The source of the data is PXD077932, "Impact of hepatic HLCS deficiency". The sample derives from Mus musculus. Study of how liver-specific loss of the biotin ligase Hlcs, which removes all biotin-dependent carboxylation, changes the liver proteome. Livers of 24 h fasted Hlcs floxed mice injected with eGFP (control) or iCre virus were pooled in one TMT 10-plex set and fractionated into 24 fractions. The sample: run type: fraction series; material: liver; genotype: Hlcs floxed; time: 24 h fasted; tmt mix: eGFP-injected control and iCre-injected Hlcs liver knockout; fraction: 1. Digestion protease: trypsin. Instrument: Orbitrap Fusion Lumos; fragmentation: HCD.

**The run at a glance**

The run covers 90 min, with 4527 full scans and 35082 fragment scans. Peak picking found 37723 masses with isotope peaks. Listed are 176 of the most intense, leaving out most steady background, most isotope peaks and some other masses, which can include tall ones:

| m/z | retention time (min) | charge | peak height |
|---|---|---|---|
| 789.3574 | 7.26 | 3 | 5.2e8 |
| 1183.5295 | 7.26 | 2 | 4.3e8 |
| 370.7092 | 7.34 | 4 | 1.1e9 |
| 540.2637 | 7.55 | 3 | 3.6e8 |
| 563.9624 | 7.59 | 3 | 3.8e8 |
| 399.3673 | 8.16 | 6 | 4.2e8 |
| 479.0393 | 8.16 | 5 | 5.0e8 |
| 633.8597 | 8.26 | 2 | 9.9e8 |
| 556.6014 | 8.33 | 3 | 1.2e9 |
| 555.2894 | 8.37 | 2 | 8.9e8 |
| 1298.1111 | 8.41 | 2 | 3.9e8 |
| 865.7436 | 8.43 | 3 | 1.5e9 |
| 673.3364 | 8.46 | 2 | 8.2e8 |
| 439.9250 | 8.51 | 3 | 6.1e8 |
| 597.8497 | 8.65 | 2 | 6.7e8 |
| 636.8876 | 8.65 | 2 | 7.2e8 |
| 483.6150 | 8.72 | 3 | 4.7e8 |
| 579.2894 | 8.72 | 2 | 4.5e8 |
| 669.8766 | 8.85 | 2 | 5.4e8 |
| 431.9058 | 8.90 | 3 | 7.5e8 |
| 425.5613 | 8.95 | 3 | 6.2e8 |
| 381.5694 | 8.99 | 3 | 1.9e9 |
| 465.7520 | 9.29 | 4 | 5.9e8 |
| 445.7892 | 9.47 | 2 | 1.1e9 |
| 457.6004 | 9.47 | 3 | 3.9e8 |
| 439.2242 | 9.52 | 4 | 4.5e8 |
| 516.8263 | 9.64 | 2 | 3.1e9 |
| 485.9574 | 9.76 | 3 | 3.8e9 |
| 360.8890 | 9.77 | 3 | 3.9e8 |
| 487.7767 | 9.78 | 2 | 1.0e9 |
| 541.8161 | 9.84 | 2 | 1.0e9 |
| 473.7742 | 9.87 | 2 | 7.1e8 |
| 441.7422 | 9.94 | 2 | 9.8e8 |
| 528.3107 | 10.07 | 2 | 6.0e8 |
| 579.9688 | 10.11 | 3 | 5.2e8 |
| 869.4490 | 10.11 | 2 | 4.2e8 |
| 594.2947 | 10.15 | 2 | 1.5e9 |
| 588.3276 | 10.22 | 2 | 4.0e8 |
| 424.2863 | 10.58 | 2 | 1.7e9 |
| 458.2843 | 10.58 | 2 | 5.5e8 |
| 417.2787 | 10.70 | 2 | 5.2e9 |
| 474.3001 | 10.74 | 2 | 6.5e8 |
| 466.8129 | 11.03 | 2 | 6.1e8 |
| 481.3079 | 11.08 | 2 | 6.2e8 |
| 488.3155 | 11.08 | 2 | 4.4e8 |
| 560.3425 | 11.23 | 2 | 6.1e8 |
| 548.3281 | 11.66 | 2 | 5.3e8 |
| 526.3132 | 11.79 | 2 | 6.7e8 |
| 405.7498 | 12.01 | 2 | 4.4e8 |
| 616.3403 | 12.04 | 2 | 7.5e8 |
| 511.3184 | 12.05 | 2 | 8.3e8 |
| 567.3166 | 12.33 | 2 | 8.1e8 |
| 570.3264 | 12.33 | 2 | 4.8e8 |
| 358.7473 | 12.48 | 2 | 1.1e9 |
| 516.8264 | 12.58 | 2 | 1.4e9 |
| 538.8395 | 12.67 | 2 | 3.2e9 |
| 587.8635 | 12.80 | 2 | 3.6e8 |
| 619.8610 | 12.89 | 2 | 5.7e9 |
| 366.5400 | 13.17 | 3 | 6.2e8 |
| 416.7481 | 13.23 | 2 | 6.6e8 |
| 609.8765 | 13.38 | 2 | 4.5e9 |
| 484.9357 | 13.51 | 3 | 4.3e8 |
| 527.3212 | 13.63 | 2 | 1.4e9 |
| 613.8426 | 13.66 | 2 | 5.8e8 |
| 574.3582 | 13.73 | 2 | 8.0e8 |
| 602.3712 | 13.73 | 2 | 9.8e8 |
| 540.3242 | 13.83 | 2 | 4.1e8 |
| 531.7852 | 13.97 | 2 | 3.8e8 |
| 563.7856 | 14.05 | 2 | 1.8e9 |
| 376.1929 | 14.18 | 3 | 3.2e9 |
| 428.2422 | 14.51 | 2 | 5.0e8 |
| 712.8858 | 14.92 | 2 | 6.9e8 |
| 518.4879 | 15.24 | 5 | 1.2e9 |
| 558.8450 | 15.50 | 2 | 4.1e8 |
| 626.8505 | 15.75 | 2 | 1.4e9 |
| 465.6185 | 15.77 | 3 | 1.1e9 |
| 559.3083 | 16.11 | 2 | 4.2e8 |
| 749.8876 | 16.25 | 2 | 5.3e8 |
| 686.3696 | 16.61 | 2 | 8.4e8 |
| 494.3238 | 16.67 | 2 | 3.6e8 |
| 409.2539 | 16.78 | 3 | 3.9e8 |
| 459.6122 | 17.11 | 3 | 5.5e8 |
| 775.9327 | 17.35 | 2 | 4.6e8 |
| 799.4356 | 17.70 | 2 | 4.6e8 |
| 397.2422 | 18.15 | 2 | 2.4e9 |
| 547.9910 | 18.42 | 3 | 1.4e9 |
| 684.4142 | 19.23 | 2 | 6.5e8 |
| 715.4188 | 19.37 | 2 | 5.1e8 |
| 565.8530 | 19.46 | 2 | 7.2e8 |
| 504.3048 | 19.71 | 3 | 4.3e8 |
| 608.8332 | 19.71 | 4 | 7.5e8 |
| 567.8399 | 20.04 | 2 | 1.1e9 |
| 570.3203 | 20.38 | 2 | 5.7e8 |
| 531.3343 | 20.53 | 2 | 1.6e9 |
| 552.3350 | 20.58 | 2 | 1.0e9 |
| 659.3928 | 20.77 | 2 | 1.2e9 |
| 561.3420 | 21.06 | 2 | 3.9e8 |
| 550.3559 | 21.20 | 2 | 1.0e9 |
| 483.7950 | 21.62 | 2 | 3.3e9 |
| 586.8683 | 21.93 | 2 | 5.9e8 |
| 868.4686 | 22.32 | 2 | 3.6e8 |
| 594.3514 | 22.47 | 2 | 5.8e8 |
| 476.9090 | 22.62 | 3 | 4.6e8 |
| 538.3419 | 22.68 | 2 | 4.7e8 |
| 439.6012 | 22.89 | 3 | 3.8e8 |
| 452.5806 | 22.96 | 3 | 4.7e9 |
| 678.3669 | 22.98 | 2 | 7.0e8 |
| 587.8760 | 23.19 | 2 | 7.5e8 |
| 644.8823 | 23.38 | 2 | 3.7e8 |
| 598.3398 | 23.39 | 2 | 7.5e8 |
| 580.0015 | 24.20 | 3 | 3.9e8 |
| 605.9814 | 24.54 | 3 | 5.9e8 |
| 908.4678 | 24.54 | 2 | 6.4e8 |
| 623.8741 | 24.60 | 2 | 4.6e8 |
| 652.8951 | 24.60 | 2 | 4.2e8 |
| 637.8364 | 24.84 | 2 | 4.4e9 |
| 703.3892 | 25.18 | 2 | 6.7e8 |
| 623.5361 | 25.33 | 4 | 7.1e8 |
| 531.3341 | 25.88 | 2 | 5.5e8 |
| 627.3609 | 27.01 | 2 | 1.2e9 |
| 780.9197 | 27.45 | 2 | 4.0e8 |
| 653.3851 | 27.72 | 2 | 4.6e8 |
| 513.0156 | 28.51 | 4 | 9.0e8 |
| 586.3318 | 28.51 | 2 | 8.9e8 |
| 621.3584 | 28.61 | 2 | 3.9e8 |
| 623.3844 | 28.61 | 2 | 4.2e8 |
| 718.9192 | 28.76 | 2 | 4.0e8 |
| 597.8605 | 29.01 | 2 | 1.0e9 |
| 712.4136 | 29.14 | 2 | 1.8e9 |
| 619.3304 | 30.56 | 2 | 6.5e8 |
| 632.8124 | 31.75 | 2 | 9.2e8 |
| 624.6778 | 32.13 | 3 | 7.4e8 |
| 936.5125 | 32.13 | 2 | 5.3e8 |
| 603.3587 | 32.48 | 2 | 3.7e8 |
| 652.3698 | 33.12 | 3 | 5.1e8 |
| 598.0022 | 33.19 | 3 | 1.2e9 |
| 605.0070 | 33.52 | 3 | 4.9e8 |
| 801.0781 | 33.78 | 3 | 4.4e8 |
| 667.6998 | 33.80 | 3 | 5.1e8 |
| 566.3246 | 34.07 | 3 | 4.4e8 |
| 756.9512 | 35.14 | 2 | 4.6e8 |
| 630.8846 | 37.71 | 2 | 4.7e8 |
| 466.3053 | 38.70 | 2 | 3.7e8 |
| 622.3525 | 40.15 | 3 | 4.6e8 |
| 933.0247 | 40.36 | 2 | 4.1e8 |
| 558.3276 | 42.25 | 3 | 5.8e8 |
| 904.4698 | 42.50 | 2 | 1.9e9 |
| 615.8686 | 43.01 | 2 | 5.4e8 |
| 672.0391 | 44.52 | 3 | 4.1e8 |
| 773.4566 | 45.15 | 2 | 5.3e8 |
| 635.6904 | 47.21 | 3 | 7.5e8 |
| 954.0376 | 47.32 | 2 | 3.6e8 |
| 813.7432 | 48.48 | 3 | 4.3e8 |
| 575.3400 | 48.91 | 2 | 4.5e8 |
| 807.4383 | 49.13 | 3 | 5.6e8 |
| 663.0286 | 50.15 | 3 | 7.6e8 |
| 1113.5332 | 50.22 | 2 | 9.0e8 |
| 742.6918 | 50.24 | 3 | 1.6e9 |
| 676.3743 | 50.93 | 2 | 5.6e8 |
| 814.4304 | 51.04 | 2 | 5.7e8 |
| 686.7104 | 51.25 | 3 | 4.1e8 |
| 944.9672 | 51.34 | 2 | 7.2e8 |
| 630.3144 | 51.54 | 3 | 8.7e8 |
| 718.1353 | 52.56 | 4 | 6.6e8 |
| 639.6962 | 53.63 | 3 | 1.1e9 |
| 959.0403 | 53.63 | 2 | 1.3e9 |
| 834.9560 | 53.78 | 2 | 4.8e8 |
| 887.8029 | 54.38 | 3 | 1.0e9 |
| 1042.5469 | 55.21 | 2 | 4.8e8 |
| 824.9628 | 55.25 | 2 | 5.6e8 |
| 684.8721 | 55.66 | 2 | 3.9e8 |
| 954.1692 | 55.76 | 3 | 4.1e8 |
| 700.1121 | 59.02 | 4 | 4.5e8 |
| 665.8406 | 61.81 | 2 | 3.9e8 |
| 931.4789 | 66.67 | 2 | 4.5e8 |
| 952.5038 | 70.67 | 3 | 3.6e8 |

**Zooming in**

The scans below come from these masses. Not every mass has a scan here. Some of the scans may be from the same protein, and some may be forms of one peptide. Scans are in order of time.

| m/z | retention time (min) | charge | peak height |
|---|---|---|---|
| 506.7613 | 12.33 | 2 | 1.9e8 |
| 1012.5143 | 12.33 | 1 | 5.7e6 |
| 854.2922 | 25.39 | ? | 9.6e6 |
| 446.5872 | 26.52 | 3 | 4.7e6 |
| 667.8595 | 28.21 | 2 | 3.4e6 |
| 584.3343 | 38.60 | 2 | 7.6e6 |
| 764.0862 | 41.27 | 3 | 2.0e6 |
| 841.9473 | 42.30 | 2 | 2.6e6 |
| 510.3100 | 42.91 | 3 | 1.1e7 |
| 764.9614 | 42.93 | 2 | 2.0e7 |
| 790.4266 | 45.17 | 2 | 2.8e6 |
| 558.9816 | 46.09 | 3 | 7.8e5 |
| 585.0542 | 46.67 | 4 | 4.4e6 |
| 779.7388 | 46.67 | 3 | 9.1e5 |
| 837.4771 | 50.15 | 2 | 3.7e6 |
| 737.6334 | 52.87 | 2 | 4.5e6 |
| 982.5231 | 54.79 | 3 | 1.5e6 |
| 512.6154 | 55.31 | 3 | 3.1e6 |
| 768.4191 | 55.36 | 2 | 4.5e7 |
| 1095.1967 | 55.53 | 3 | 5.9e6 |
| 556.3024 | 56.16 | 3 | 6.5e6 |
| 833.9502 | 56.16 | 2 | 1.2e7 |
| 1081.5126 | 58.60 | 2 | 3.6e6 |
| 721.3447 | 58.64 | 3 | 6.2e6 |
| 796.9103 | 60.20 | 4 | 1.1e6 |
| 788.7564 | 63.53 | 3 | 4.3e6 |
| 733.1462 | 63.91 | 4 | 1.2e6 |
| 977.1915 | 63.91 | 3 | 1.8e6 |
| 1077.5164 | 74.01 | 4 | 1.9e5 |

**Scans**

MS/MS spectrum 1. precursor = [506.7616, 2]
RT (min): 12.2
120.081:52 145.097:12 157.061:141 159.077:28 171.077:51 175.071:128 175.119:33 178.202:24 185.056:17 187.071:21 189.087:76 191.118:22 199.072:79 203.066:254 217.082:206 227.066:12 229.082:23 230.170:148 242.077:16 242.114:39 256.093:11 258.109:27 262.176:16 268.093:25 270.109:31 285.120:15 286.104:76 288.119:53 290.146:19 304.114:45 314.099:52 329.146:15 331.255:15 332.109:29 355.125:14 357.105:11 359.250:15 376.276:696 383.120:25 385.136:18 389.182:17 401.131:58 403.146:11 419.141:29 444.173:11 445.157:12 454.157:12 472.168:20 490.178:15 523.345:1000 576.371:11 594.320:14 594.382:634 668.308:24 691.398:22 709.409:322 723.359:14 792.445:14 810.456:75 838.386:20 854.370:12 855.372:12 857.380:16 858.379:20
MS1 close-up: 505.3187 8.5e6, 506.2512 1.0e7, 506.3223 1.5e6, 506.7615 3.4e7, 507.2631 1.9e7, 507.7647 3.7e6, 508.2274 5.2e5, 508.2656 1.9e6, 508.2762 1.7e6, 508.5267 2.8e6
Proposed sequence: SDTDAFK[+229.1629] (prob. 0.98)
From: Carnitine O-palmitoyltransferase 2, mitochondrial (Cpt2, P52825)
What each peak is: 376.276 [y1 +K[+229.1629]] | 523.345 [y2 +F] | 594.382 [y3 +A] | 709.409 [y4 +D] | 810.456 [y5 +T] | 203.066 [b2 +SD] | 304.114 [b3 +T] | 419.141 [b4 +D] | 490.178 [b5 +A] | 359.250 [y1-NH3] | 576.371 [y3-H2O] | 691.398 [y4-H2O] | 792.445 [y5-H2O] | 185.056 [b2-H2O] | 286.104 [b3-H2O] | 401.131 [b4-H2O] | 472.168 [b5-H2O] | 175.071 [a2] | 159.077 [int DA-CO] | 187.071 [int DA] | 189.087 [int DT-CO] | 199.072 [int DT-H2O] | 217.082 [int DT] | 270.109 [int TDA-H2O] | 288.119 [int TDA] | 314.099 [int DTD-H2O] | 332.109 [int DTD] | 403.146 [int DTDA] | 120.081 [Imm-F] | 230.170 [whole tag]

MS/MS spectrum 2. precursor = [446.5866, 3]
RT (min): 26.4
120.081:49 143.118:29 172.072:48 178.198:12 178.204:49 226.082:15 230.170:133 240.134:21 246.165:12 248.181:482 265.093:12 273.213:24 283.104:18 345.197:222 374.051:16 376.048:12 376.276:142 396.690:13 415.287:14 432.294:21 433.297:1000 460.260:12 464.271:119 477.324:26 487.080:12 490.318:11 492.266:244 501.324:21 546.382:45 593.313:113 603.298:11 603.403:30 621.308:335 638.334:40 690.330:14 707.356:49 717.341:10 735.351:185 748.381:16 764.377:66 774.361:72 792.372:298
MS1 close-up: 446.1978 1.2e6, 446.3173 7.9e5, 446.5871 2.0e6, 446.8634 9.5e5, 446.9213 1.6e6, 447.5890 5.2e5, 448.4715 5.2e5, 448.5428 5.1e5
Proposed sequence: [+229.1629]-DFENGIGK[+229.1629] (prob. 0.99)
From: Carnitine O-palmitoyltransferase 2, mitochondrial (Cpt2, P52825)
What each peak is: 376.276 [y1 +K[+229.1629]] | 433.297 [y2 +G] | 546.382 [y3 +I] | 603.403 [y4 +G] | 345.197 [b1 +[+229.1629]-D] | 492.266 [b2 +F] | 621.308 [b3 +E] | 735.351 [b4 +N] | 792.372 [b5 +G] | 415.287 [y2-H2O] | 603.298 [b3-H2O] | 717.341 [b4-H2O] | 774.361 [b5-H2O] | 464.271 [a2] | 593.313 [a3] | 707.356 [a4] | 764.377 [a5] | 172.072 [int NG] | 120.081 [Imm-F] | 230.170 [whole tag]

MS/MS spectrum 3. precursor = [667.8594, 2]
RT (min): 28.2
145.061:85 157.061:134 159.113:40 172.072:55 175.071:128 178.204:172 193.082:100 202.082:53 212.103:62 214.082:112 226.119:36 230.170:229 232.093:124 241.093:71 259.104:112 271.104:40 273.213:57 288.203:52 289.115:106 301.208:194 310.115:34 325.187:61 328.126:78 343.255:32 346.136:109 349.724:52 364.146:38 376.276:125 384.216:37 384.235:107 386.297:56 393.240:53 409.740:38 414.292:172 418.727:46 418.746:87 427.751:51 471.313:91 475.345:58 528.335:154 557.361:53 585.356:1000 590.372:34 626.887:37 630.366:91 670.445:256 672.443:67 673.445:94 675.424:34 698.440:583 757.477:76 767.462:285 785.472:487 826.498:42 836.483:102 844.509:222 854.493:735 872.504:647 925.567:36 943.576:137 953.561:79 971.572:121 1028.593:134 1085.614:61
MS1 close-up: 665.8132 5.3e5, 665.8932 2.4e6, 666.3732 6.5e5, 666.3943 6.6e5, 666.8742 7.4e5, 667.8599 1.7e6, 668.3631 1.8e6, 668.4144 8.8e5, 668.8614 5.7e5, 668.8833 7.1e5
Proposed sequence: [+229.1629]-AIGGGLSSVGGGSS (prob. 0.99)
From: Keratin, type II cytoskeletal 6A (KRT6A, P02538, Homo sapiens) (or a close relative), a common contaminant
What each peak is: 193.082 [y2 +SS] | 364.146 [y5 +GGG] | 301.208 [b1 +[+229.1629]-A] | 414.292 [b2 +I] | 471.313 [b3 +G] | 528.335 [b4 +G] | 585.356 [b5 +G] | 698.440 [b6 +L] | 785.472 [b7 +S] | 872.504 [b8 +S] | 971.572 [b9 +V] | 1028.593 [b10 +G] | 1085.614 [b11 +G] | 175.071 [y2-H2O] | 232.093 [y3-H2O] | 289.115 [y4-H2O] | 346.136 [y5-H2O] | 767.462 [b7-H2O] | 854.493 [b8-H2O] | 953.561 [b9-H2O] | 273.213 [a1] | 386.297 [a2] | 557.361 [a5] | 670.445 [a6] | 757.477 [a7] | 844.509 [a8] | 943.576 [a9] | 145.061 [int GS] | 172.072 [int GGG] | 202.082 [int GGS] | 259.104 [int GGGS] | 230.170 [whole tag]

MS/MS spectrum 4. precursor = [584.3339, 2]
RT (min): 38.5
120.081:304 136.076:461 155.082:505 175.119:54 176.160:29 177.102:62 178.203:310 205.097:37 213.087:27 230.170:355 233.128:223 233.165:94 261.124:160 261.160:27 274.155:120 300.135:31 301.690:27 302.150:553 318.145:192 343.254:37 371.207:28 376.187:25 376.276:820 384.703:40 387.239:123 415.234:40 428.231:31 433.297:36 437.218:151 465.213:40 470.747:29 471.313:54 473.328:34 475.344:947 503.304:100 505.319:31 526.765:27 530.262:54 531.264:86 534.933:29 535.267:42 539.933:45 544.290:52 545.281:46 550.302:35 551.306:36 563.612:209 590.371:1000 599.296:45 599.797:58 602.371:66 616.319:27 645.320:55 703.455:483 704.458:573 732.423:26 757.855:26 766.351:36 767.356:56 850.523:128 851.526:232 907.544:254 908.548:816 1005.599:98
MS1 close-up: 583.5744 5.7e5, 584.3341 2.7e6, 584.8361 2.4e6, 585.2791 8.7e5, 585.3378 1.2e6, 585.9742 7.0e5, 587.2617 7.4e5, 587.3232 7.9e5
Proposed sequence: YPGFIDVK[+229.1629] (prob. 0.99)
From: Arylacetamide deacetylase (Aadac, Q99PG0)
What each peak is: 376.276 [y1 +K[+229.1629]] | 475.344 [y2 +V] | 590.371 [y3 +D] | 703.455 [y4 +I] | 850.523 [y5 +F] | 907.544 [y6 +G] | 261.124 [b2 +YP] | 318.145 [b3 +G] | 465.213 [b4 +F] | 300.135 [b3-H2O] | 233.128 [a2] | 437.218 [a4] | 155.082 [int PG] | 177.102 [int GF-CO] | 205.097 [int GF] | 233.165 [int FI-CO] | 261.160 [int FI] | 302.150 [int PGF] | 376.187 [int FID] | 415.234 [int PGFI] | 530.262 [int PGFID] | 120.081 [Imm-F] | 136.076 [Imm-Y] | 230.170 [whole tag]

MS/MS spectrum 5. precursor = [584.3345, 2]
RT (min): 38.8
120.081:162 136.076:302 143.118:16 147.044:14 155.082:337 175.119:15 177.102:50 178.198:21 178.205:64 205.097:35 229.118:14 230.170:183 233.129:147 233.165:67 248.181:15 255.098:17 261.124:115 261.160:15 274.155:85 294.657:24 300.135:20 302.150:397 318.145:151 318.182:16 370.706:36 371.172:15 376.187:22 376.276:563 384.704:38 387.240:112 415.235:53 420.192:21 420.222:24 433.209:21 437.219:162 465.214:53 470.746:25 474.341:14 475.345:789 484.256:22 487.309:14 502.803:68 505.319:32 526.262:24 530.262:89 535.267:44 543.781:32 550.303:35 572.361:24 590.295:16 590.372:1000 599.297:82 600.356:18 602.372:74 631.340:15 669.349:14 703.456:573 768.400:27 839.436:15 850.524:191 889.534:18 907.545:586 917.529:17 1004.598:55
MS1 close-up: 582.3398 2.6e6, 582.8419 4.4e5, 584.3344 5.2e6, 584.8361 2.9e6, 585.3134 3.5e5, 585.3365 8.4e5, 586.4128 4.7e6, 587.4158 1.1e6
Same precursor as scan 4 and at about the same time. The peaks in common include scan 4's b3, b4, y1, y2, y3, y4, y5 and y6.
Proposed sequence: YPGFIDVK[+229.1629] (prob. 0.99)
From: Arylacetamide deacetylase (Aadac, Q99PG0)
What each peak is: 376.276 [y1 +K[+229.1629]] | 475.345 [y2 +V] | 590.372 [y3 +D] | 703.456 [y4 +I] | 850.524 [y5 +F] | 907.545 [y6 +G] | 1004.598 [y7 +P] | 502.803 [y7 2+] | 261.124 [b2 +YP] | 318.145 [b3 +G] | 465.214 [b4 +F] | 572.361 [y3-H2O] | 889.534 [y6-H2O] | 300.135 [b3-H2O] | 233.129 [a2] | 437.219 [a4] | 155.082 [int PG] | 177.102 [int GF-CO] | 205.097 [int GF] | 229.118 [int ID] | 233.165 [int FI-CO] | 261.160 [int FI] | 302.150 [int PGF] | 318.182 [int GFI] | 376.187 [int FID] | 415.235 [int PGFI] | 433.209 [int GFID] | 530.262 [int PGFID] | 120.081 [Imm-F] | 136.076 [Imm-Y] | 230.170 [whole tag]

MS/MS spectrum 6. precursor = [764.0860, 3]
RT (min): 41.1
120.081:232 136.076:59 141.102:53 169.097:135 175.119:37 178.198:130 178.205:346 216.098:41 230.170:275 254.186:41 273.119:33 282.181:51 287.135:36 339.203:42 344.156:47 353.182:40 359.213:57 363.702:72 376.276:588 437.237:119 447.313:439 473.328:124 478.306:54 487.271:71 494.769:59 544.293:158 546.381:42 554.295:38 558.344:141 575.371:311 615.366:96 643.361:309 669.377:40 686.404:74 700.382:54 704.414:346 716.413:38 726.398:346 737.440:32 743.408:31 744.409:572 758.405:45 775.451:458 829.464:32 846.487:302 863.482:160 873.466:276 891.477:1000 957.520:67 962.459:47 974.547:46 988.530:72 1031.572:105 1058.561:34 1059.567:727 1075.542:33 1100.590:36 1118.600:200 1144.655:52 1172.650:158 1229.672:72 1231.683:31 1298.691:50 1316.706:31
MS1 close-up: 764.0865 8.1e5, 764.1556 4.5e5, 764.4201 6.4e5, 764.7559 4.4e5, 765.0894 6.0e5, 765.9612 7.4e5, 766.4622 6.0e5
Proposed sequence: [+229.1629]-EQGVTFPAIGSQAAEQAK[+229.1629] (prob. 0.99)
From: Signal transducing adapter molecule 1 (Stam, P70297)
What each peak is: 376.276 [y1 +K[+229.1629]] | 447.313 [y2 +A] | 575.371 [y3 +Q] | 704.414 [y4 +E] | 775.451 [y5 +A] | 846.487 [y6 +A] | 974.547 [y7 +Q] | 1118.600 [y9 +GS] | 1231.683 [y10 +I] | 359.213 [b1 +[+229.1629]-E] | 487.271 [b2 +Q] | 544.293 [b3 +G] | 643.361 [b4 +V] | 744.409 [b5 +T] | 891.477 [b6 +F] | 988.530 [b7 +P] | 1059.567 [b8 +A] | 1172.650 [b9 +I] | 1229.672 [b10 +G] | 1316.706 [b11 +S] | 558.344 [y3-NH3] | 686.404 [y4-H2O] | 829.464 [y6-NH3] | 957.520 [y7-NH3] | 1100.590 [y9-H2O] | 726.398 [b5-H2O] | 873.466 [b6-H2O] | 1298.691 [b11-H2O] | 615.366 [a4] | 716.413 [a5] | 863.482 [a6] | 1031.572 [a8] | 1144.655 [a9] | 758.405 [prec-NH3 3+] | 141.102 [int PA-CO] | 169.097 [int PA] | 216.098 [int SQ] | 273.119 [int GSQ] | 282.181 [int PAI] | 287.135 [int SQA] | 339.203 [int PAIG] | 344.156 [int GSQA] | 554.295 [int PAIGSQ] | 120.081 [Imm-F] | 230.170 [whole tag]

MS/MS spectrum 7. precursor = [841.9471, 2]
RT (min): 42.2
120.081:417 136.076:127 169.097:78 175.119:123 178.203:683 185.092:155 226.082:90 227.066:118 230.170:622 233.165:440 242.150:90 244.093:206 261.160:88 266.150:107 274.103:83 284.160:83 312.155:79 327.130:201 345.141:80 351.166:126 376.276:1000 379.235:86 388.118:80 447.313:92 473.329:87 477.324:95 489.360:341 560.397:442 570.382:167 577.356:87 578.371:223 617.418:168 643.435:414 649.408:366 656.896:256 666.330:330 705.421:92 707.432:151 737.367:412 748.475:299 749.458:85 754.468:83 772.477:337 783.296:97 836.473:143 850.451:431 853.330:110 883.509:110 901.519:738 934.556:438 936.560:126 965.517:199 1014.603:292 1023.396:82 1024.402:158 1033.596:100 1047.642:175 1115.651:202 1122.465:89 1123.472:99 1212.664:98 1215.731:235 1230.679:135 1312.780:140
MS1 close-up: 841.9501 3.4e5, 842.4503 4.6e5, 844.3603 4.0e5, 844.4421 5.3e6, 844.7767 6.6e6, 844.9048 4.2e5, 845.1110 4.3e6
Proposed sequence: FLQDTIEEM[+15.9949]ALK[+229.1629] (prob. 0.99)
From: Mitochondrial proton/calcium exchanger protein (Letm1, Q9Z2I0)
What each peak is: 376.276 [y1 +K[+229.1629]] | 489.360 [y2 +L] | 560.397 [y3 +A] | 707.432 [y4 +M[+15.9949]] | 836.473 [y5 +E] | 965.517 [y6 +E] | 261.160 [b2 +FL] | 643.435 [y4-CH4SO] | 772.477 [y5-CH4SO] | 901.519 [y6-CH4SO] | 1014.603 [y7-CH4SO] | 1115.651 [y8-CH4SO] | 1230.679 [y9-CH4SO] | 233.165 [a2] | 327.130 [int QDT-H2O] | 345.141 [int QDT] | 120.081 [Imm-F] | 230.170 [whole tag]

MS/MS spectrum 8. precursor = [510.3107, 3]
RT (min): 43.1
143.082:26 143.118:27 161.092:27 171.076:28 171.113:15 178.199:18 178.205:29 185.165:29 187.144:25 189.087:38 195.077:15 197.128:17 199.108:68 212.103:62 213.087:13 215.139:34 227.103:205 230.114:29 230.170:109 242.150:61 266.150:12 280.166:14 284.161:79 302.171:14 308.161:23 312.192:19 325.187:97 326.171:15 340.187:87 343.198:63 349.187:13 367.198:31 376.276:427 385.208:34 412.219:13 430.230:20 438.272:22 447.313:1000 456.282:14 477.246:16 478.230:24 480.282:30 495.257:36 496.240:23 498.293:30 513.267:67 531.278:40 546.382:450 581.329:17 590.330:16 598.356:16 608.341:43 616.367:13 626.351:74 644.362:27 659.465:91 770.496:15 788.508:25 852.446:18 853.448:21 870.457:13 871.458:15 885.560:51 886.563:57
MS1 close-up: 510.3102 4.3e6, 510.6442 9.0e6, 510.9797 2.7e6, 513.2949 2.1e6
Proposed sequence: STLQTLPEIVAK[+229.1629] (prob. 0.99)
From: Mitochondrial proton/calcium exchanger protein (Letm1, Q9Z2I0)
What each peak is: 376.276 [y1 +K[+229.1629]] | 447.313 [y2 +A] | 546.382 [y3 +V] | 659.465 [y4 +I] | 788.508 [y5 +E] | 885.560 [y6 +P] | 189.087 [b2 +ST] | 302.171 [b3 +L] | 430.230 [b4 +Q] | 531.278 [b5 +T] | 644.362 [b6 +L] | 870.457 [b8 +PE] | 770.496 [y5-H2O] | 171.076 [b2-H2O] | 284.161 [b3-H2O] | 412.219 [b4-H2O] | 513.267 [b5-H2O] | 626.351 [b6-H2O] | 852.446 [b8-H2O] | 161.092 [a2] | 616.367 [a6] | 143.118 [int VA-CO] | 171.113 [int VA] | 187.144 [int TL-CO] | 197.128 [int TL-H2O] | 199.108 [int PE-CO] | 212.103 [int QT-H2O] | 215.139 [int TL] | 227.103 [int PE] | 230.114 [int QT] | 242.150 [int LQ] | 312.192 [int TLP] | 325.187 [int TLQ-H2O] | 340.187 [int LPE] | 343.198 [int TLQ] | 456.282 [int LQTL] | 230.170 [whole tag] | 886.563 [y6 13C]

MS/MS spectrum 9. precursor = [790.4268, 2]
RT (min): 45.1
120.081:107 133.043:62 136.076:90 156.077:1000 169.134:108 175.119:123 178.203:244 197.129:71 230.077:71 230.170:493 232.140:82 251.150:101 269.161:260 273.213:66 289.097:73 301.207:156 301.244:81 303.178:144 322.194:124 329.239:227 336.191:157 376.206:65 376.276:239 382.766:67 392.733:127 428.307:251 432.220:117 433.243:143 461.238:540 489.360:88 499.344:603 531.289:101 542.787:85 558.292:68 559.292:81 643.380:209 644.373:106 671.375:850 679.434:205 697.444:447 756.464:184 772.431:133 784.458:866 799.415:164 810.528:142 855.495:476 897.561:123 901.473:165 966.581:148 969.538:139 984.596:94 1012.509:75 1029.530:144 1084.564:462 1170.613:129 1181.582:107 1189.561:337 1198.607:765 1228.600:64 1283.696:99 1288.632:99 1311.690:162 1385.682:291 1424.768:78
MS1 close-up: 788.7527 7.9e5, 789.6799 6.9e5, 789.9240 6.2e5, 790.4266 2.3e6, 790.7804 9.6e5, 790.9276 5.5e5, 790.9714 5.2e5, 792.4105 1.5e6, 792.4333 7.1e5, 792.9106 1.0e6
Proposed sequence: [+229.1629]-AC[+57.0215]PLLANDNILH (prob. 0.99)
From: Arylacetamide deacetylase (Aadac, Q99PG0)
What each peak is: 156.077 [y1 +H] | 269.161 [y2 +L] | 301.207 [b1 +[+229.1629]-A] | 461.238 [b2 +C[+57.0215]] | 558.292 [b3 +P] | 671.375 [b4 +L] | 784.458 [b5 +L] | 855.495 [b6 +A] | 969.538 [b7 +N] | 1084.564 [b8 +D] | 1198.607 [b9 +N] | 1311.690 [b10 +I] | 1424.768 [b11 +L] | 251.150 [y2-H2O] | 1181.582 [b9-NH3] | 273.213 [a1] | 433.243 [a2] | 643.380 [a4] | 756.464 [a5] | 1170.613 [a9] | 1283.696 [a10] | 230.077 [int ND] | 133.043 [Imm-C(cam)] | 230.170 [whole tag]

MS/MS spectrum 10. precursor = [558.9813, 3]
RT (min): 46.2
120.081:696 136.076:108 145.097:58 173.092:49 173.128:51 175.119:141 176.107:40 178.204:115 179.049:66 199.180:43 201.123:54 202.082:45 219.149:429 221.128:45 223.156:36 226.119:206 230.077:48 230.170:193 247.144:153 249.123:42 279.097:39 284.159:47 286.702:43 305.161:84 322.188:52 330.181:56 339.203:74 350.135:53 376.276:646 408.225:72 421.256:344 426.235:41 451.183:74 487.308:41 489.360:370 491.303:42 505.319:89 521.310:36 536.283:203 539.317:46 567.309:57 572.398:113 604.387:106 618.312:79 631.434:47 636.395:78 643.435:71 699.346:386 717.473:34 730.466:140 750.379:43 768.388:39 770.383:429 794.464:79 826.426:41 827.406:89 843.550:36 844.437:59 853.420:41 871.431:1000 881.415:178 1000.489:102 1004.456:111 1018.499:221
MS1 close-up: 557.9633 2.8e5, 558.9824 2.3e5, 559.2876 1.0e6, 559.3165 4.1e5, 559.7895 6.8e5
Proposed sequence: NDPQLSLISAM[+15.9949]IK[+229.1629] (prob. 0.99)
From: Signal transducing adapter molecule 1 (Stam, P70297)
What each peak is: 376.276 [y1 +K[+229.1629]] | 489.360 [y2 +I] | 636.395 [y3 +M[+15.9949]] | 794.464 [y5 +SA] | 230.077 [b2 +ND] | 768.388 [b7] | 572.398 [y3-CH4SO] | 643.435 [y4-CH4SO] | 730.466 [y5-CH4SO] | 843.550 [y6-CH4SO] | 750.379 [b7-H2O] | 202.082 [a2] | 230.170 [whole tag]

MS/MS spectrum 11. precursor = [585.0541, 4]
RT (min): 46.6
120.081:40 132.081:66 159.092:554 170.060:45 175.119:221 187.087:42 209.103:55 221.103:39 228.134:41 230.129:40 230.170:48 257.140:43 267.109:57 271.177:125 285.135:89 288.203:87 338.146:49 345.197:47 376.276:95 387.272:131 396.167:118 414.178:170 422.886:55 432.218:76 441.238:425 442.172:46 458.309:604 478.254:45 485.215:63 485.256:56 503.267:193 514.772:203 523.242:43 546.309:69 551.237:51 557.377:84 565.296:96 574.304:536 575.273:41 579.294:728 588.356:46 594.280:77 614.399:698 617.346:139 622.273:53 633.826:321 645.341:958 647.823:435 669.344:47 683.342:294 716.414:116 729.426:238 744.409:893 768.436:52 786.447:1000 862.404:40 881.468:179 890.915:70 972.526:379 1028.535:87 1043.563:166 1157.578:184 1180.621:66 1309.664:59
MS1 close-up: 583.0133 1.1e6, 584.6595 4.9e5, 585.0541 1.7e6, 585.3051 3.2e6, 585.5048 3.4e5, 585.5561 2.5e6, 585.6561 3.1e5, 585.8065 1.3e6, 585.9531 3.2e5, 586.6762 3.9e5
Proposed sequence: [+229.1629]-DGTAAVHFEHAWGDGVAVLR (prob. 0.99)
From: Carnitine O-palmitoyltransferase 2, mitochondrial (Cpt2, P52825)
What each peak is: 175.119 [y1 +R] | 288.203 [y2 +L] | 387.272 [y3 +V] | 458.309 [y4 +A] | 557.377 [y5 +V] | 614.399 [y6 +G] | 729.426 [y7 +D] | 786.447 [y8 +G] | 972.526 [y9 +W] | 1043.563 [y10 +A] | 1180.621 [y11 +H] | 1309.664 [y12 +E] | 345.197 [b1 +[+229.1629]-D] | 503.267 [b3 +GT] | 574.304 [b4 +A] | 645.341 [b5 +A] | 744.409 [b6 +V] | 881.468 [b7 +H] | 441.238 [b7 2+] | 1028.535 [b8 +F] | 514.772 [b8 2+] | 1157.578 [b9 +E] | 579.294 [b9 2+] | 647.823 [b10 2+ +H] | 432.218 [b10 3+] | 683.342 [b11 2+ +A] | 862.404 [b14 2+ +WGD] | 575.273 [b14 3+] | 890.915 [b15 2+ +G] | 594.280 [b15 3+] | 271.177 [y2-NH3] | 768.436 [y8-H2O] | 478.254 [y9-NH3 2+] | 485.256 [b3-H2O] | 546.309 [a4] | 617.346 [a5] | 716.414 [a6] | 209.103 [int HA] | 228.134 [int GVA] | 257.140 [int HF-CO] | 267.109 [int EH] | 285.135 [int HF] | 338.146 [int EHA] | 396.167 [int HFE-H2O] | 414.178 [int HFE] | 485.215 [int FEHA] | 551.237 [int HFEH] | 120.081 [Imm-F] | 159.092 [Imm-W] | 230.170 [whole tag]

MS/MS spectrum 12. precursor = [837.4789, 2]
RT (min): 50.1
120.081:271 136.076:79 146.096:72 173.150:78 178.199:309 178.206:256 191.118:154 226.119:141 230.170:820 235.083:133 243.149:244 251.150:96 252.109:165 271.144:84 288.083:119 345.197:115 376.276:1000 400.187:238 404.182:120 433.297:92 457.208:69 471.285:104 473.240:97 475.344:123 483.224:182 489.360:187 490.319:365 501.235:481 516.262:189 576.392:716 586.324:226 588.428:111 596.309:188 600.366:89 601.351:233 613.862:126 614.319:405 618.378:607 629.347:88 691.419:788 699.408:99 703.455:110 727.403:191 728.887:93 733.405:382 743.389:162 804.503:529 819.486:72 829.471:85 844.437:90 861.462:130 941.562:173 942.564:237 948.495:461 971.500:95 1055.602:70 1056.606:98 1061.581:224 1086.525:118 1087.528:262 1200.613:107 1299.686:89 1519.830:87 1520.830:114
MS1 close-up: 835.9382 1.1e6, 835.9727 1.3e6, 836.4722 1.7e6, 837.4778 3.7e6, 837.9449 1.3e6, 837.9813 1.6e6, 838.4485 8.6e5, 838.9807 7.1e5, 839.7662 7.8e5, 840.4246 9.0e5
Proposed sequence: [+229.1629]-DGNINIDDLVK[+229.1629] (prob. 0.99)
From: Mitochondrial proton/calcium exchanger protein (Letm1, Q9Z2I0)
What each peak is: 376.276 [y1 +K[+229.1629]] | 475.344 [y2 +V] | 588.428 [y3 +L] | 703.455 [y4 +D] | 345.197 [b1 +[+229.1629]-D] | 516.262 [b3 +GN] | 629.347 [b4 +I] | 743.389 [b5 +N] | 971.500 [b7 +ID] | 1086.525 [b8 +D] | 601.351 [a4] | 230.170 [whole tag]

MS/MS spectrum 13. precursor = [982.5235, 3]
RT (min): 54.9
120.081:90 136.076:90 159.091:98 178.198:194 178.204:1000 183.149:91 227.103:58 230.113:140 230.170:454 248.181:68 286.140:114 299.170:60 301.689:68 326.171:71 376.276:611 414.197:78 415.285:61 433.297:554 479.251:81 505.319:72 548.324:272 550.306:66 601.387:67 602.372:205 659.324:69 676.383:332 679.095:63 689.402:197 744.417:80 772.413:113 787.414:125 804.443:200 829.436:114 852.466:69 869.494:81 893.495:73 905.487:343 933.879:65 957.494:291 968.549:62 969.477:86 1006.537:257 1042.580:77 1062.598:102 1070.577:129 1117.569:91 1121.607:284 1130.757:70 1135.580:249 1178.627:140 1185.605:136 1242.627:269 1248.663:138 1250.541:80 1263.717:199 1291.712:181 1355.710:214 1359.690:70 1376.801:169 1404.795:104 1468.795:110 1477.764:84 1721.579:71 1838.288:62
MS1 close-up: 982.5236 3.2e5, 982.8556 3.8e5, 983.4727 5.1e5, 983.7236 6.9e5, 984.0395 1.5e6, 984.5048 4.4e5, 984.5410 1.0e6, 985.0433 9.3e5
Proposed sequence: RVQQM[+15.9949]IGQIDGLITQLETTQQDGK[+229.1629] (prob. 0.99)
From: Mitochondrial proton/calcium exchanger protein (Letm1, Q9Z2I0)
What each peak is: 376.276 [y1 +K[+229.1629]] | 433.297 [y2 +G] | 548.324 [y3 +D] | 676.383 [y4 +Q] | 804.443 [y5 +Q] | 905.487 [y6 +T] | 1006.537 [y7 +T] | 1135.580 [y8 +E] | 1248.663 [y9 +L] | 1477.764 [y11 +TQ] | 852.466 [y13 2+ +LI] | 659.324 [b5] | 772.413 [b6 +I] | 829.436 [b7 +G] | 957.494 [b8 +Q] | 479.251 [b8 2+] | 1070.577 [b9 +I] | 1185.605 [b10 +D] | 1242.627 [b11 +G] | 1355.710 [b12 +L] | 1468.795 [b13 +I] | 415.285 [y2-H2O] | 787.414 [y5-NH3] | 1117.569 [y8-H2O] | 1359.690 [y10-NH3] | 120.081 [b2-NH3 2+] | 893.495 [b8-CH4SO] | 1121.607 [b10-CH4SO] | 1178.627 [b11-CH4SO] | 1291.712 [b12-CH4SO] | 1404.795 [b13-CH4SO] | 744.417 [a6] | 1042.580 [a9] | 230.113 [int TQ] | 286.140 [int IDG] | 299.170 [int IGQ] | 414.197 [int GQID] | 230.170 [whole tag]

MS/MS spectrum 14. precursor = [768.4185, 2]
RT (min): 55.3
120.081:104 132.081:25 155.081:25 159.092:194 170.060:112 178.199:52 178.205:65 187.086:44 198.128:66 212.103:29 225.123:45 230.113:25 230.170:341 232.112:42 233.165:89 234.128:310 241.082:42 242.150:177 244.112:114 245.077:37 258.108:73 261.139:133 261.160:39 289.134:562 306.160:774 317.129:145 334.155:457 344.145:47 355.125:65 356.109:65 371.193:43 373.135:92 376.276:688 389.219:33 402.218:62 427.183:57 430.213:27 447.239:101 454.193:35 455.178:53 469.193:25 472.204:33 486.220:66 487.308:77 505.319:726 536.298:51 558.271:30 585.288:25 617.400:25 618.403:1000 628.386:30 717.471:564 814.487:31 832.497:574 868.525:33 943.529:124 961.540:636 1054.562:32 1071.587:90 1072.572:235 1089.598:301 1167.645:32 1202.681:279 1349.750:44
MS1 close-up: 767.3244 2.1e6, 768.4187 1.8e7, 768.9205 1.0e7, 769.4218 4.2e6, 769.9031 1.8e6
Proposed sequence: WFLQEDVLEK[+229.1629] (prob. 0.99)
From: Arylacetamide deacetylase (Aadac, Q99PG0)
What each peak is: 376.276 [y1 +K[+229.1629]] | 505.319 [y2 +E] | 618.403 [y3 +L] | 717.471 [y4 +V] | 832.497 [y5 +D] | 961.540 [y6 +E] | 1089.598 [y7 +Q] | 1202.681 [y8 +L] | 1349.750 [y9 +F] | 334.155 [b2 +WF] | 447.239 [b3 +L] | 487.308 [y2-H2O] | 814.487 [y5-H2O] | 943.529 [y6-H2O] | 1071.587 [y7-H2O] | 1072.572 [y7-NH3] | 536.298 [y7-H2O 2+] | 558.271 [b4-NH3] | 306.160 [a2] | 230.113 [int QE-CO] | 233.165 [int FL-CO] | 242.150 [int LQ] | 245.077 [int ED] | 258.108 [int QE] | 261.160 [int FL] | 344.145 [int EDV] | 355.125 [int QED-H2O] | 371.193 [int LQE] | 373.135 [int QED] | 389.219 [int FLQ] | 472.204 [int QEDV] | 486.220 [int LQED] | 120.081 [Imm-F] | 159.092 [Imm-W] | 230.170 [whole tag]

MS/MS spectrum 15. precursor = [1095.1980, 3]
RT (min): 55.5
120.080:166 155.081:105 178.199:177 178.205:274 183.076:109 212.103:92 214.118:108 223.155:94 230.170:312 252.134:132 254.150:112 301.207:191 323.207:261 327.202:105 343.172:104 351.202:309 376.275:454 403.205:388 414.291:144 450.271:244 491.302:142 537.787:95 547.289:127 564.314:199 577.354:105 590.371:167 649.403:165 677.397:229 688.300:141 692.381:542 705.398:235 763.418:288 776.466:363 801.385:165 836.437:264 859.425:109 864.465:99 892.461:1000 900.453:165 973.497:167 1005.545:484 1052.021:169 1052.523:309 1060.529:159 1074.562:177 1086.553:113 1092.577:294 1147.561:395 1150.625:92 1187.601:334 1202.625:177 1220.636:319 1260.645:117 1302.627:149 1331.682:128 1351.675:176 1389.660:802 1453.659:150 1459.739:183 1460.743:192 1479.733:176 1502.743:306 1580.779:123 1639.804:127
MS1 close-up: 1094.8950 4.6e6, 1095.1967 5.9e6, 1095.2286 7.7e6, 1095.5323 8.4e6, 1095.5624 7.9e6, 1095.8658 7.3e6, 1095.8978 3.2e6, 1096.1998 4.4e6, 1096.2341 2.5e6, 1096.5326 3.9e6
Proposed sequence: [+229.1629]-ALYDAELSQMQTHISDTSVVLSM[+15.9949]DNNR (prob. 0.99)
From: Keratin, type II cytoskeletal 6A (KRT6A, P02538, Homo sapiens) (or a close relative), a common contaminant
What each peak is: 403.205 [y3 +NNR] | 1453.659 [y13] | 301.207 [b1 +[+229.1629]-A] | 414.291 [b2 +L] | 577.354 [b3 +Y] | 692.381 [b4 +D] | 763.418 [b5 +A] | 892.461 [b6 +E] | 1005.545 [b7 +L] | 1092.577 [b8 +S] | 1220.636 [b9 +Q] | 1351.675 [b10 +M] | 1479.733 [b11 +Q] | 1580.779 [b12 +T] | 859.425 [b13 2+ +H] | 688.300 [y6-CH4SO] | 801.385 [y7-CH4SO] | 900.453 [y8-CH4SO] | 1086.553 [y10-CH4SO] | 1187.601 [y11-CH4SO] | 1302.627 [y12-CH4SO] | 1389.660 [y13-CH4SO] | 1502.743 [y14-CH4SO] | 1639.804 [y15-CH4SO] | 1074.562 [b8-H2O] | 1202.625 [b9-H2O] | 864.465 [a6] | 230.170 [whole tag]

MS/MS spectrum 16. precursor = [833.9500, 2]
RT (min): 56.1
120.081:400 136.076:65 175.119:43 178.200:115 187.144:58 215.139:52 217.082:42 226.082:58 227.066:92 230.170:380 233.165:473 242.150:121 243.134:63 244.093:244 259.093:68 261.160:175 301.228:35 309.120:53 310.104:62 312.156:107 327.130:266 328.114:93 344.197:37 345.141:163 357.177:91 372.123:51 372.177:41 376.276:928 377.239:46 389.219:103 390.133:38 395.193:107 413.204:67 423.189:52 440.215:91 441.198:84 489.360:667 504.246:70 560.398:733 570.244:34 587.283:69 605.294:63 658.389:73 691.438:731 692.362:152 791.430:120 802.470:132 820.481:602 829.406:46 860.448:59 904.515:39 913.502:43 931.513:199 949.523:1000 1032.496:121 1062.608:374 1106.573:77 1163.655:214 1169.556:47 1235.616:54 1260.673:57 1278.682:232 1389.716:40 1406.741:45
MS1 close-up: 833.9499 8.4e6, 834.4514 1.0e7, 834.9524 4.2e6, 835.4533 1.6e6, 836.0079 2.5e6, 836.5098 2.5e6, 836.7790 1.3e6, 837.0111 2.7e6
Against scan 7, this peptide measures about 15.99 Da lighter. Recurring here: that scan's b2, y1, y2 and y3. Moved by the same mass: scan 7's y4 to 691.438, y5 to 820.481, y6 to 949.523.
Proposed sequence: FLQDTIEEMALK[+229.1629] (prob. 0.99)
From: Mitochondrial proton/calcium exchanger protein (Letm1, Q9Z2I0)
What each peak is: 376.276 [y1 +K[+229.1629]] | 489.360 [y2 +L] | 560.398 [y3 +A] | 691.438 [y4 +M] | 820.481 [y5 +E] | 949.523 [y6 +E] | 1062.608 [y7 +I] | 1163.655 [y8 +T] | 1278.682 [y9 +D] | 1406.741 [y10 +Q] | 261.160 [b2 +FL] | 389.219 [b3 +Q] | 504.246 [b4 +D] | 605.294 [b5 +T] | 802.470 [y5-H2O] | 931.513 [y6-H2O] | 1260.673 [y9-H2O] | 1389.716 [y10-NH3] | 587.283 [b5-H2O] | 829.406 [b7-H2O] | 233.165 [a2] | 187.144 [int TI-CO] | 215.139 [int TI] | 217.082 [int DT] | 242.150 [int LQ] | 243.134 [int IE] | 244.093 [int QD] | 259.093 [int EE] | 327.130 [int QDT-H2O] | 345.141 [int QDT] | 357.177 [int LQD] | 372.123 [int EEM-H2O] | 372.177 [int IEE] | 390.133 [int EEM] | 120.081 [Imm-F] | 230.170 [whole tag]

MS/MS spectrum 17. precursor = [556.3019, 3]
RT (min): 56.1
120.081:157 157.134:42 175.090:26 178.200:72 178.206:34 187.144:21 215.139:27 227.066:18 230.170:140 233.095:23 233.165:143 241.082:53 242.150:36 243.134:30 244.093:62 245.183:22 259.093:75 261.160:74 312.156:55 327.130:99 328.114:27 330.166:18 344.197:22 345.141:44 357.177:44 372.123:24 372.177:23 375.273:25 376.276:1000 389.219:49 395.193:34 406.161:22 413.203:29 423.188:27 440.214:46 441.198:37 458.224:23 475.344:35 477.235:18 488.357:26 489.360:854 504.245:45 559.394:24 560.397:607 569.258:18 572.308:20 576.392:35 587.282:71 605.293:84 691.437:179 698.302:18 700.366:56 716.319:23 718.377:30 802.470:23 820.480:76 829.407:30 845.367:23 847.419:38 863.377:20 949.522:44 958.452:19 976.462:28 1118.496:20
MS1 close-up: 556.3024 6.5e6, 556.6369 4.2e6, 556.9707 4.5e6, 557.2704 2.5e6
The same neutral mass as scan 16, in a different charge state and at about the same time. Recurring here: scan 16's b4, b5, y1, y2, y3, y4, y5 and y6.
Proposed sequence: FLQDTIEEMALK[+229.1629] (prob. 0.99)
From: Mitochondrial proton/calcium exchanger protein (Letm1, Q9Z2I0)
What each peak is: 376.276 [y1 +K[+229.1629]] | 489.360 [y2 +L] | 245.183 [y2 2+] | 560.397 [y3 +A] | 691.437 [y4 +M] | 820.480 [y5 +E] | 949.522 [y6 +E] | 261.160 [b2 +FL] | 389.219 [b3 +Q] | 504.245 [b4 +D] | 605.293 [b5 +T] | 718.377 [b6 +I] | 847.419 [b7 +E] | 976.462 [b8 +E] | 802.470 [y5-H2O] | 587.282 [b5-H2O] | 700.366 [b6-H2O] | 829.407 [b7-H2O] | 958.452 [b8-H2O] | 233.165 [a2] | 187.144 [int TI-CO] | 215.139 [int TI] | 241.082 [int EE-H2O] | 242.150 [int LQ] | 243.134 [int IE] | 244.093 [int QD] | 259.093 [int EE] | 312.156 [int DTI-H2O] | 327.130 [int QDT-H2O] | 330.166 [int DTI] | 345.141 [int QDT] | 357.177 [int LQD] | 372.177 [int IEE] | 458.224 [int LQDT] | 120.081 [Imm-F] | 230.170 [whole tag]

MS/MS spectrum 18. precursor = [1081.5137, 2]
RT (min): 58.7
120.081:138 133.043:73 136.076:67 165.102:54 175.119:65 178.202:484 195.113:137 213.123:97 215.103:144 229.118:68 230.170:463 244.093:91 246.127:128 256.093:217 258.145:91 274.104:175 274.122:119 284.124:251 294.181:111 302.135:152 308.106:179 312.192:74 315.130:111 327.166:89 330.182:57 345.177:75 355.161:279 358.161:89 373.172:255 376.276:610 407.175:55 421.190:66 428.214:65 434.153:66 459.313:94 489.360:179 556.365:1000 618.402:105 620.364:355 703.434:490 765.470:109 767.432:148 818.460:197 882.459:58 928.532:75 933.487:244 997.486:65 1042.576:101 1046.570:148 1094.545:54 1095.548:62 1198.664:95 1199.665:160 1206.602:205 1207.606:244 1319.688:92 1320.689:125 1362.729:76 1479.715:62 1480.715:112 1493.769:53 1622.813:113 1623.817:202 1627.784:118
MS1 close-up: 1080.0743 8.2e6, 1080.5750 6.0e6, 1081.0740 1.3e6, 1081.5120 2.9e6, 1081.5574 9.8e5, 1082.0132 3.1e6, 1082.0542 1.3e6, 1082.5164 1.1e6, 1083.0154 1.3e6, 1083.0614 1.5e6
Proposed sequence: VDSAVFC[+57.0215]LC[+57.0215]LDDFPM[+15.9949]K[+229.1629] (prob. 0.95)
From: Carnitine O-palmitoyltransferase 2, mitochondrial (Cpt2, P52825)
What each peak is: 376.276 [y1 +K[+229.1629]] | 620.364 [y3 +PM[+15.9949]] | 767.432 [y4 +F] | 882.459 [y5 +D] | 997.486 [y6 +D] | 215.103 [b2 +VD] | 302.135 [b3 +S] | 373.172 [b4 +A] | 459.313 [y2-CH4SO] | 556.365 [y3-CH4SO] | 703.434 [y4-CH4SO] | 818.460 [y5-CH4SO] | 933.487 [y6-CH4SO] | 1046.570 [y7-CH4SO] | 1206.602 [y8-CH4SO] | 1319.688 [y9-CH4SO] | 1479.715 [y10-CH4SO] | 284.124 [b3-H2O] | 355.161 [b4-H2O] | 345.177 [a4] | 256.093 [int DSA-H2O] | 258.145 [int SAV] | 274.104 [int DSA] | 407.175 [int VFC[+57.0215]] | 421.190 [int FC[+57.0215]L] | 434.153 [int C[+57.0215]LC[+57.0215]] | 120.081 [Imm-F] | 133.043 [Imm-C(cam)] | 230.170 [whole tag] | 1207.606 [y8-CH4SO 13C] | 1320.689 [y9-CH4SO 13C]

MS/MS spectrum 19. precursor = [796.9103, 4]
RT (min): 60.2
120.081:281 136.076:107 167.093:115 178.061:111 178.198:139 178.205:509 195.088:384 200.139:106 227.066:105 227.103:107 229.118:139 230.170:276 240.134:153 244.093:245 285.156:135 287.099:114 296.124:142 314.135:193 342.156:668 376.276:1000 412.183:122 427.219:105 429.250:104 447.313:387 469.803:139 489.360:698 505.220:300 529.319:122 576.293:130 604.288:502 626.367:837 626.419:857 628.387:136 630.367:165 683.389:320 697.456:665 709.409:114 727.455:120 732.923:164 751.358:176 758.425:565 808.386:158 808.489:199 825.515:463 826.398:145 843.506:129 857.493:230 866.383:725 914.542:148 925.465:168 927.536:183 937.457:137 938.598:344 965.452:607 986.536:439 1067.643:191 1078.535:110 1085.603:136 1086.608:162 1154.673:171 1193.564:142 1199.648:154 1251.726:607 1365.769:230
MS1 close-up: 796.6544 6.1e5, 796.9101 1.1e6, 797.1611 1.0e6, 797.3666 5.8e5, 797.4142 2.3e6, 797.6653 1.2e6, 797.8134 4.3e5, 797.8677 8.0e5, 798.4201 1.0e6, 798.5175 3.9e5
Proposed sequence: GHFYVFDVLDQDGNIVNPSEIQAHLK[+229.1629] (prob. 0.99)
From: Carnitine O-palmitoyltransferase 2, mitochondrial (Cpt2, P52825)
What each peak is: 376.276 [y1 +K[+229.1629]] | 489.360 [y2 +L] | 626.419 [y3 +H] | 697.456 [y4 +A] | 825.515 [y5 +Q] | 938.598 [y6 +I] | 469.803 [y6 2+] | 1067.643 [y7 +E] | 1154.673 [y8 +S] | 1251.726 [y9 +P] | 626.367 [y9 2+] | 1365.769 [y10 +N] | 683.389 [y10 2+] | 732.923 [y11 2+ +V] | 195.088 [b2 +GH] | 342.156 [b3 +F] | 505.220 [b4 +Y] | 604.288 [b5 +V] | 751.358 [b6 +F] | 866.383 [b7 +D] | 965.452 [b8 +V] | 1078.535 [b9 +L] | 1193.564 [b10 +D] | 808.489 [y5-NH3] | 167.093 [a2] | 576.293 [a5] | 937.457 [a8] | 229.118 [int LD] | 244.093 [int DQ] | 285.156 [int GNI] | 287.099 [int DGN] | 296.124 [int PSE-H2O] | 314.135 [int PSE] | 427.219 [int PSEI] | 120.081 [Imm-F] | 136.076 [Imm-Y] | 230.170 [whole tag]

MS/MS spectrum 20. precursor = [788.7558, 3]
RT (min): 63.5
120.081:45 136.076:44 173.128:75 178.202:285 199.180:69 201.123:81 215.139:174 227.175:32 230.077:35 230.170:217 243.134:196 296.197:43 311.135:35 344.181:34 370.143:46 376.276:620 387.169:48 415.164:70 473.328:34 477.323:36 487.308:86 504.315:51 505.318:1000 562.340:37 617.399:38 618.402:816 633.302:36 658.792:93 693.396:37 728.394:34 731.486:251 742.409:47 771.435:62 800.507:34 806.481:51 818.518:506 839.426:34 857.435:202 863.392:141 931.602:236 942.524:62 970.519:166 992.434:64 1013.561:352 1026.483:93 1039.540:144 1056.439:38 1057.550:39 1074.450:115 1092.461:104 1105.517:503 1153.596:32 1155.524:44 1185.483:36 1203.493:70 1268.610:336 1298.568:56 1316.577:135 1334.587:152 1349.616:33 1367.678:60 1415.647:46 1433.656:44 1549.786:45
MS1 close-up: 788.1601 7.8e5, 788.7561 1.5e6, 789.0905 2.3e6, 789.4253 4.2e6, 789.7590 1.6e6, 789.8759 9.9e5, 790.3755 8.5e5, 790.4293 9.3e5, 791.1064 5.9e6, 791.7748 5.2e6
Proposed sequence: none found

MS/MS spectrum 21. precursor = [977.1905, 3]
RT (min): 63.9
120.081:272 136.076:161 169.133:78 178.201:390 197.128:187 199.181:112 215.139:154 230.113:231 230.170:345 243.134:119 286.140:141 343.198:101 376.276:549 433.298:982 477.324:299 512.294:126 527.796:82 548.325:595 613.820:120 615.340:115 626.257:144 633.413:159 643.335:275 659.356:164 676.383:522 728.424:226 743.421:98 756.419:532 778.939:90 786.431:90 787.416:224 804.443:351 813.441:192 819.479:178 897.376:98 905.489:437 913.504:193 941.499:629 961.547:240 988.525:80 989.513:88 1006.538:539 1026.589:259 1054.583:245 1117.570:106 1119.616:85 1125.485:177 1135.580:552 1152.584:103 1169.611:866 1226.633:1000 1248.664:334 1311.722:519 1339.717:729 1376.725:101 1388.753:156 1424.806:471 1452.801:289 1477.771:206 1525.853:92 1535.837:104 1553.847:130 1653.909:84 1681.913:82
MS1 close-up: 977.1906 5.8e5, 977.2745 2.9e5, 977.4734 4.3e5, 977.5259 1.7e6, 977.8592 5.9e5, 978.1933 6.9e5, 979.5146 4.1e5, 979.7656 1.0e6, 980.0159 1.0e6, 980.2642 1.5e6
Relative to scan 13, this peptide measures about 16.00 Da lighter. Shared peaks include that scan's y3, y4, y5, y6, y7, y8, y9 and y11. Shifted by that mass: that scan's b5 to 643.335, b6 to 756.419, b7 to 813.441, b8 to 941.499, b9 to 1054.583.
Proposed sequence: RVQQMIGQIDGLITQLETTQQDGK[+229.1629] (prob. 0.99)
From: Mitochondrial proton/calcium exchanger protein (Letm1, Q9Z2I0)
What each peak is: 376.276 [y1 +K[+229.1629]] | 433.298 [y2 +G] | 548.325 [y3 +D] | 676.383 [y4 +Q] | 804.443 [y5 +Q] | 905.489 [y6 +T] | 1006.538 [y7 +T] | 1135.580 [y8 +E] | 1248.664 [y9 +L] | 1376.725 [y10 +Q] | 1477.771 [y11 +T] | 512.294 [b4] | 643.335 [b5 +M] | 756.419 [b6 +I] | 813.441 [b7 +G] | 941.499 [b8 +Q] | 1054.583 [b9 +I] | 527.796 [b9 2+] | 1169.611 [b10 +D] | 1226.633 [b11 +G] | 613.820 [b11 2+] | 1339.717 [b12 +L] | 1452.801 [b13 +I] | 1553.847 [b14 +T] | 1681.913 [b15 +Q] | 659.356 [y4-NH3] | 786.431 [y5-H2O] | 787.416 [y5-NH3] | 988.525 [y7-H2O] | 989.513 [y7-NH3] | 1117.570 [y8-H2O] | 120.081 [b2-NH3 2+] | 1152.584 [b10-NH3] | 1535.837 [b14-H2O] | 615.340 [a5] | 728.424 [a6] | 913.504 [a8] | 1026.589 [a9] | 1311.722 [a12] | 1424.806 [a13] | 1525.853 [a14] | 1653.909 [a15] | 197.128 [int IT-H2O] | 215.139 [int IT] | 230.113 [int TQ] | 243.134 [int LE] | 286.140 [int IDG] | 343.198 [int ITQ] | 230.170 [whole tag]

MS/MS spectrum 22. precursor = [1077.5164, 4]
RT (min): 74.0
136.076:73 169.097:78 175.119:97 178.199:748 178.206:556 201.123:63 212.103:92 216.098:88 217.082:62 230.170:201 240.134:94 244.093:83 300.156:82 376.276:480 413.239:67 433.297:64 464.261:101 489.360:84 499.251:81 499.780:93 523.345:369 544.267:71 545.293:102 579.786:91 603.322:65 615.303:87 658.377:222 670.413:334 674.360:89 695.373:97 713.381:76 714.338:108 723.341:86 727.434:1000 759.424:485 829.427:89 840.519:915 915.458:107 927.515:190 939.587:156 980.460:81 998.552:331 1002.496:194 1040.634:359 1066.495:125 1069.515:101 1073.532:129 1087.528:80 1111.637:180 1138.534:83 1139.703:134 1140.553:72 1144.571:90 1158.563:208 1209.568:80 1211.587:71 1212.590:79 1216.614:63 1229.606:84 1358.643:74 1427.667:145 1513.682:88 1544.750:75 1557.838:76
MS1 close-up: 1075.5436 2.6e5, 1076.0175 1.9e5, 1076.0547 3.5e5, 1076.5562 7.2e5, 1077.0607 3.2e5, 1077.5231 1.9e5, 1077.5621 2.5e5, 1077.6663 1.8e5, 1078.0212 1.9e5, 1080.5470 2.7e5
Proposed sequence: [+229.1629]-EWLTPAALQSSVSQELQDELEEAEDAAASSAM[+15.9949]ASAAAGAR (prob. 0.90)
From: Deubiquitinase DESI2 (Desi2, Q9D291)
What each peak is: 175.119 [y1 +R] | 603.322 [y7] | 674.360 [y8 +A] | 1066.495 [y12] | 545.293 [b2 +[+229.1629]-EW] | 658.377 [b3 +L] | 759.424 [b4 +T] | 927.515 [b6 +PA] | 998.552 [b7 +A] | 1111.637 [b8 +L] | 1002.496 [y12-CH4SO] | 1073.532 [y13-CH4SO] | 1144.571 [y14-CH4SO] | 230.170 [whole tag]

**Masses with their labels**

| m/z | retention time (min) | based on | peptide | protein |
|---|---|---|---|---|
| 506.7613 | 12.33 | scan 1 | SDTDAFK[+229.1629] | Cpt2 |
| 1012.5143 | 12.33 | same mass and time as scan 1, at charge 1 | SDTDAFK[+229.1629] | Cpt2 |
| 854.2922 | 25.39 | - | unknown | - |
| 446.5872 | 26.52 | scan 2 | [+229.1629]-DFENGIGK[+229.1629] | Cpt2 |
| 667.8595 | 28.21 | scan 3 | [+229.1629]-AIGGGLSSVGGGSS | KRT6A of Homo sapiens (or a close relative), a contaminant |
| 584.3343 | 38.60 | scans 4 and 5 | YPGFIDVK[+229.1629] | Aadac |
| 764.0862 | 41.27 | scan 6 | [+229.1629]-EQGVTFPAIGSQAAEQAK[+229.1629] | Stam |
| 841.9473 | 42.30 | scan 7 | FLQDTIEEM[+15.9949]ALK[+229.1629] | Letm1 |
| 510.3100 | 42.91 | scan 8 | STLQTLPEIVAK[+229.1629] | Letm1 |
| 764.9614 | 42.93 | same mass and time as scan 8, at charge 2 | STLQTLPEIVAK[+229.1629] | Letm1 |
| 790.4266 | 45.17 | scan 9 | [+229.1629]-AC[+57.0215]PLLANDNILH | Aadac |
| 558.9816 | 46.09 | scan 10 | NDPQLSLISAM[+15.9949]IK[+229.1629] | Stam |
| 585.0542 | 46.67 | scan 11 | [+229.1629]-DGTAAVHFEHAWGDGVAVLR | Cpt2 |
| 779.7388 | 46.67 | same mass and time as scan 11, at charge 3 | [+229.1629]-DGTAAVHFEHAWGDGVAVLR | Cpt2 |
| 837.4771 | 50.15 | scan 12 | [+229.1629]-DGNINIDDLVK[+229.1629] | Letm1 |
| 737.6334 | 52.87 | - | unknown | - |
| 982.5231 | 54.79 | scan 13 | RVQQM[+15.9949]IGQIDGLITQLETTQQDGK[+229.1629] | Letm1 |
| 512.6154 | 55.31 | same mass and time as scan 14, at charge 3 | WFLQEDVLEK[+229.1629] | Aadac |
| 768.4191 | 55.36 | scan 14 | WFLQEDVLEK[+229.1629] | Aadac |
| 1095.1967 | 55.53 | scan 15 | [+229.1629]-ALYDAELSQMQTHISDTSVVLSM[+15.9949]DNNR | KRT6A of Homo sapiens (or a close relative), a contaminant |
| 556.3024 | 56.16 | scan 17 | FLQDTIEEMALK[+229.1629] | Letm1 |
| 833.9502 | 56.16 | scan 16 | FLQDTIEEMALK[+229.1629] | Letm1 |
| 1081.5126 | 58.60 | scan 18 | VDSAVFC[+57.0215]LC[+57.0215]LDDFPM[+15.9949]K[+229.1629] | Cpt2 |
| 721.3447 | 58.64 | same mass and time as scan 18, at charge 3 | VDSAVFC[+57.0215]LC[+57.0215]LDDFPM[+15.9949]K[+229.1629] | Cpt2 |
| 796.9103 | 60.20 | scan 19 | GHFYVFDVLDQDGNIVNPSEIQAHLK[+229.1629] | Cpt2 |
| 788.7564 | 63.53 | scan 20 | unknown | - |
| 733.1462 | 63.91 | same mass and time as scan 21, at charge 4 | RVQQMIGQIDGLITQLETTQQDGK[+229.1629] | Letm1 |
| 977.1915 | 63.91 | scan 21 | RVQQMIGQIDGLITQLETTQQDGK[+229.1629] | Letm1 |
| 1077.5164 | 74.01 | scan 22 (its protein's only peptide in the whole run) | [+229.1629]-EWLTPAALQSSVSQELQDELEEAEDAAASSAM[+15.9949]ASAAAGAR | Desi2 (rests on one peptide) |

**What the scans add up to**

- Scans 1, 2, 11, 18 and 19: 5 peptides of Carnitine O-palmitoyltransferase 2, mitochondrial (Cpt2, P52825). These scans cover residues 86-93, 183-189, 249-274, 318-333 and 363-382 of its 658 residues.
- Scans 3 and 15: 2 peptides of Keratin, type II cytoskeletal 6A (KRT6A, P02538, Homo sapiens), a common contaminant. These scans cover residues 300-326 and 534-547 of its 564 residues.
- Scans 4, 5, 9 and 14: 3 peptides of Arylacetamide deacetylase (Aadac, Q99PG0). These scans cover residues 165-174 and 310-329 of its 398 residues.
- Scans 6 and 10: 2 peptides of Signal transducing adapter molecule 1 (Stam, P70297). These scans cover residues 121-133 and 137-154 of its 548 residues.
- Scans 7, 8, 12, 13, 16, 17 and 21: 4 peptides of Mitochondrial proton/calcium exchanger protein (Letm1, Q9Z2I0). These scans cover residues 262-273, 434-445, 610-633 and 679-689 of its 738 residues.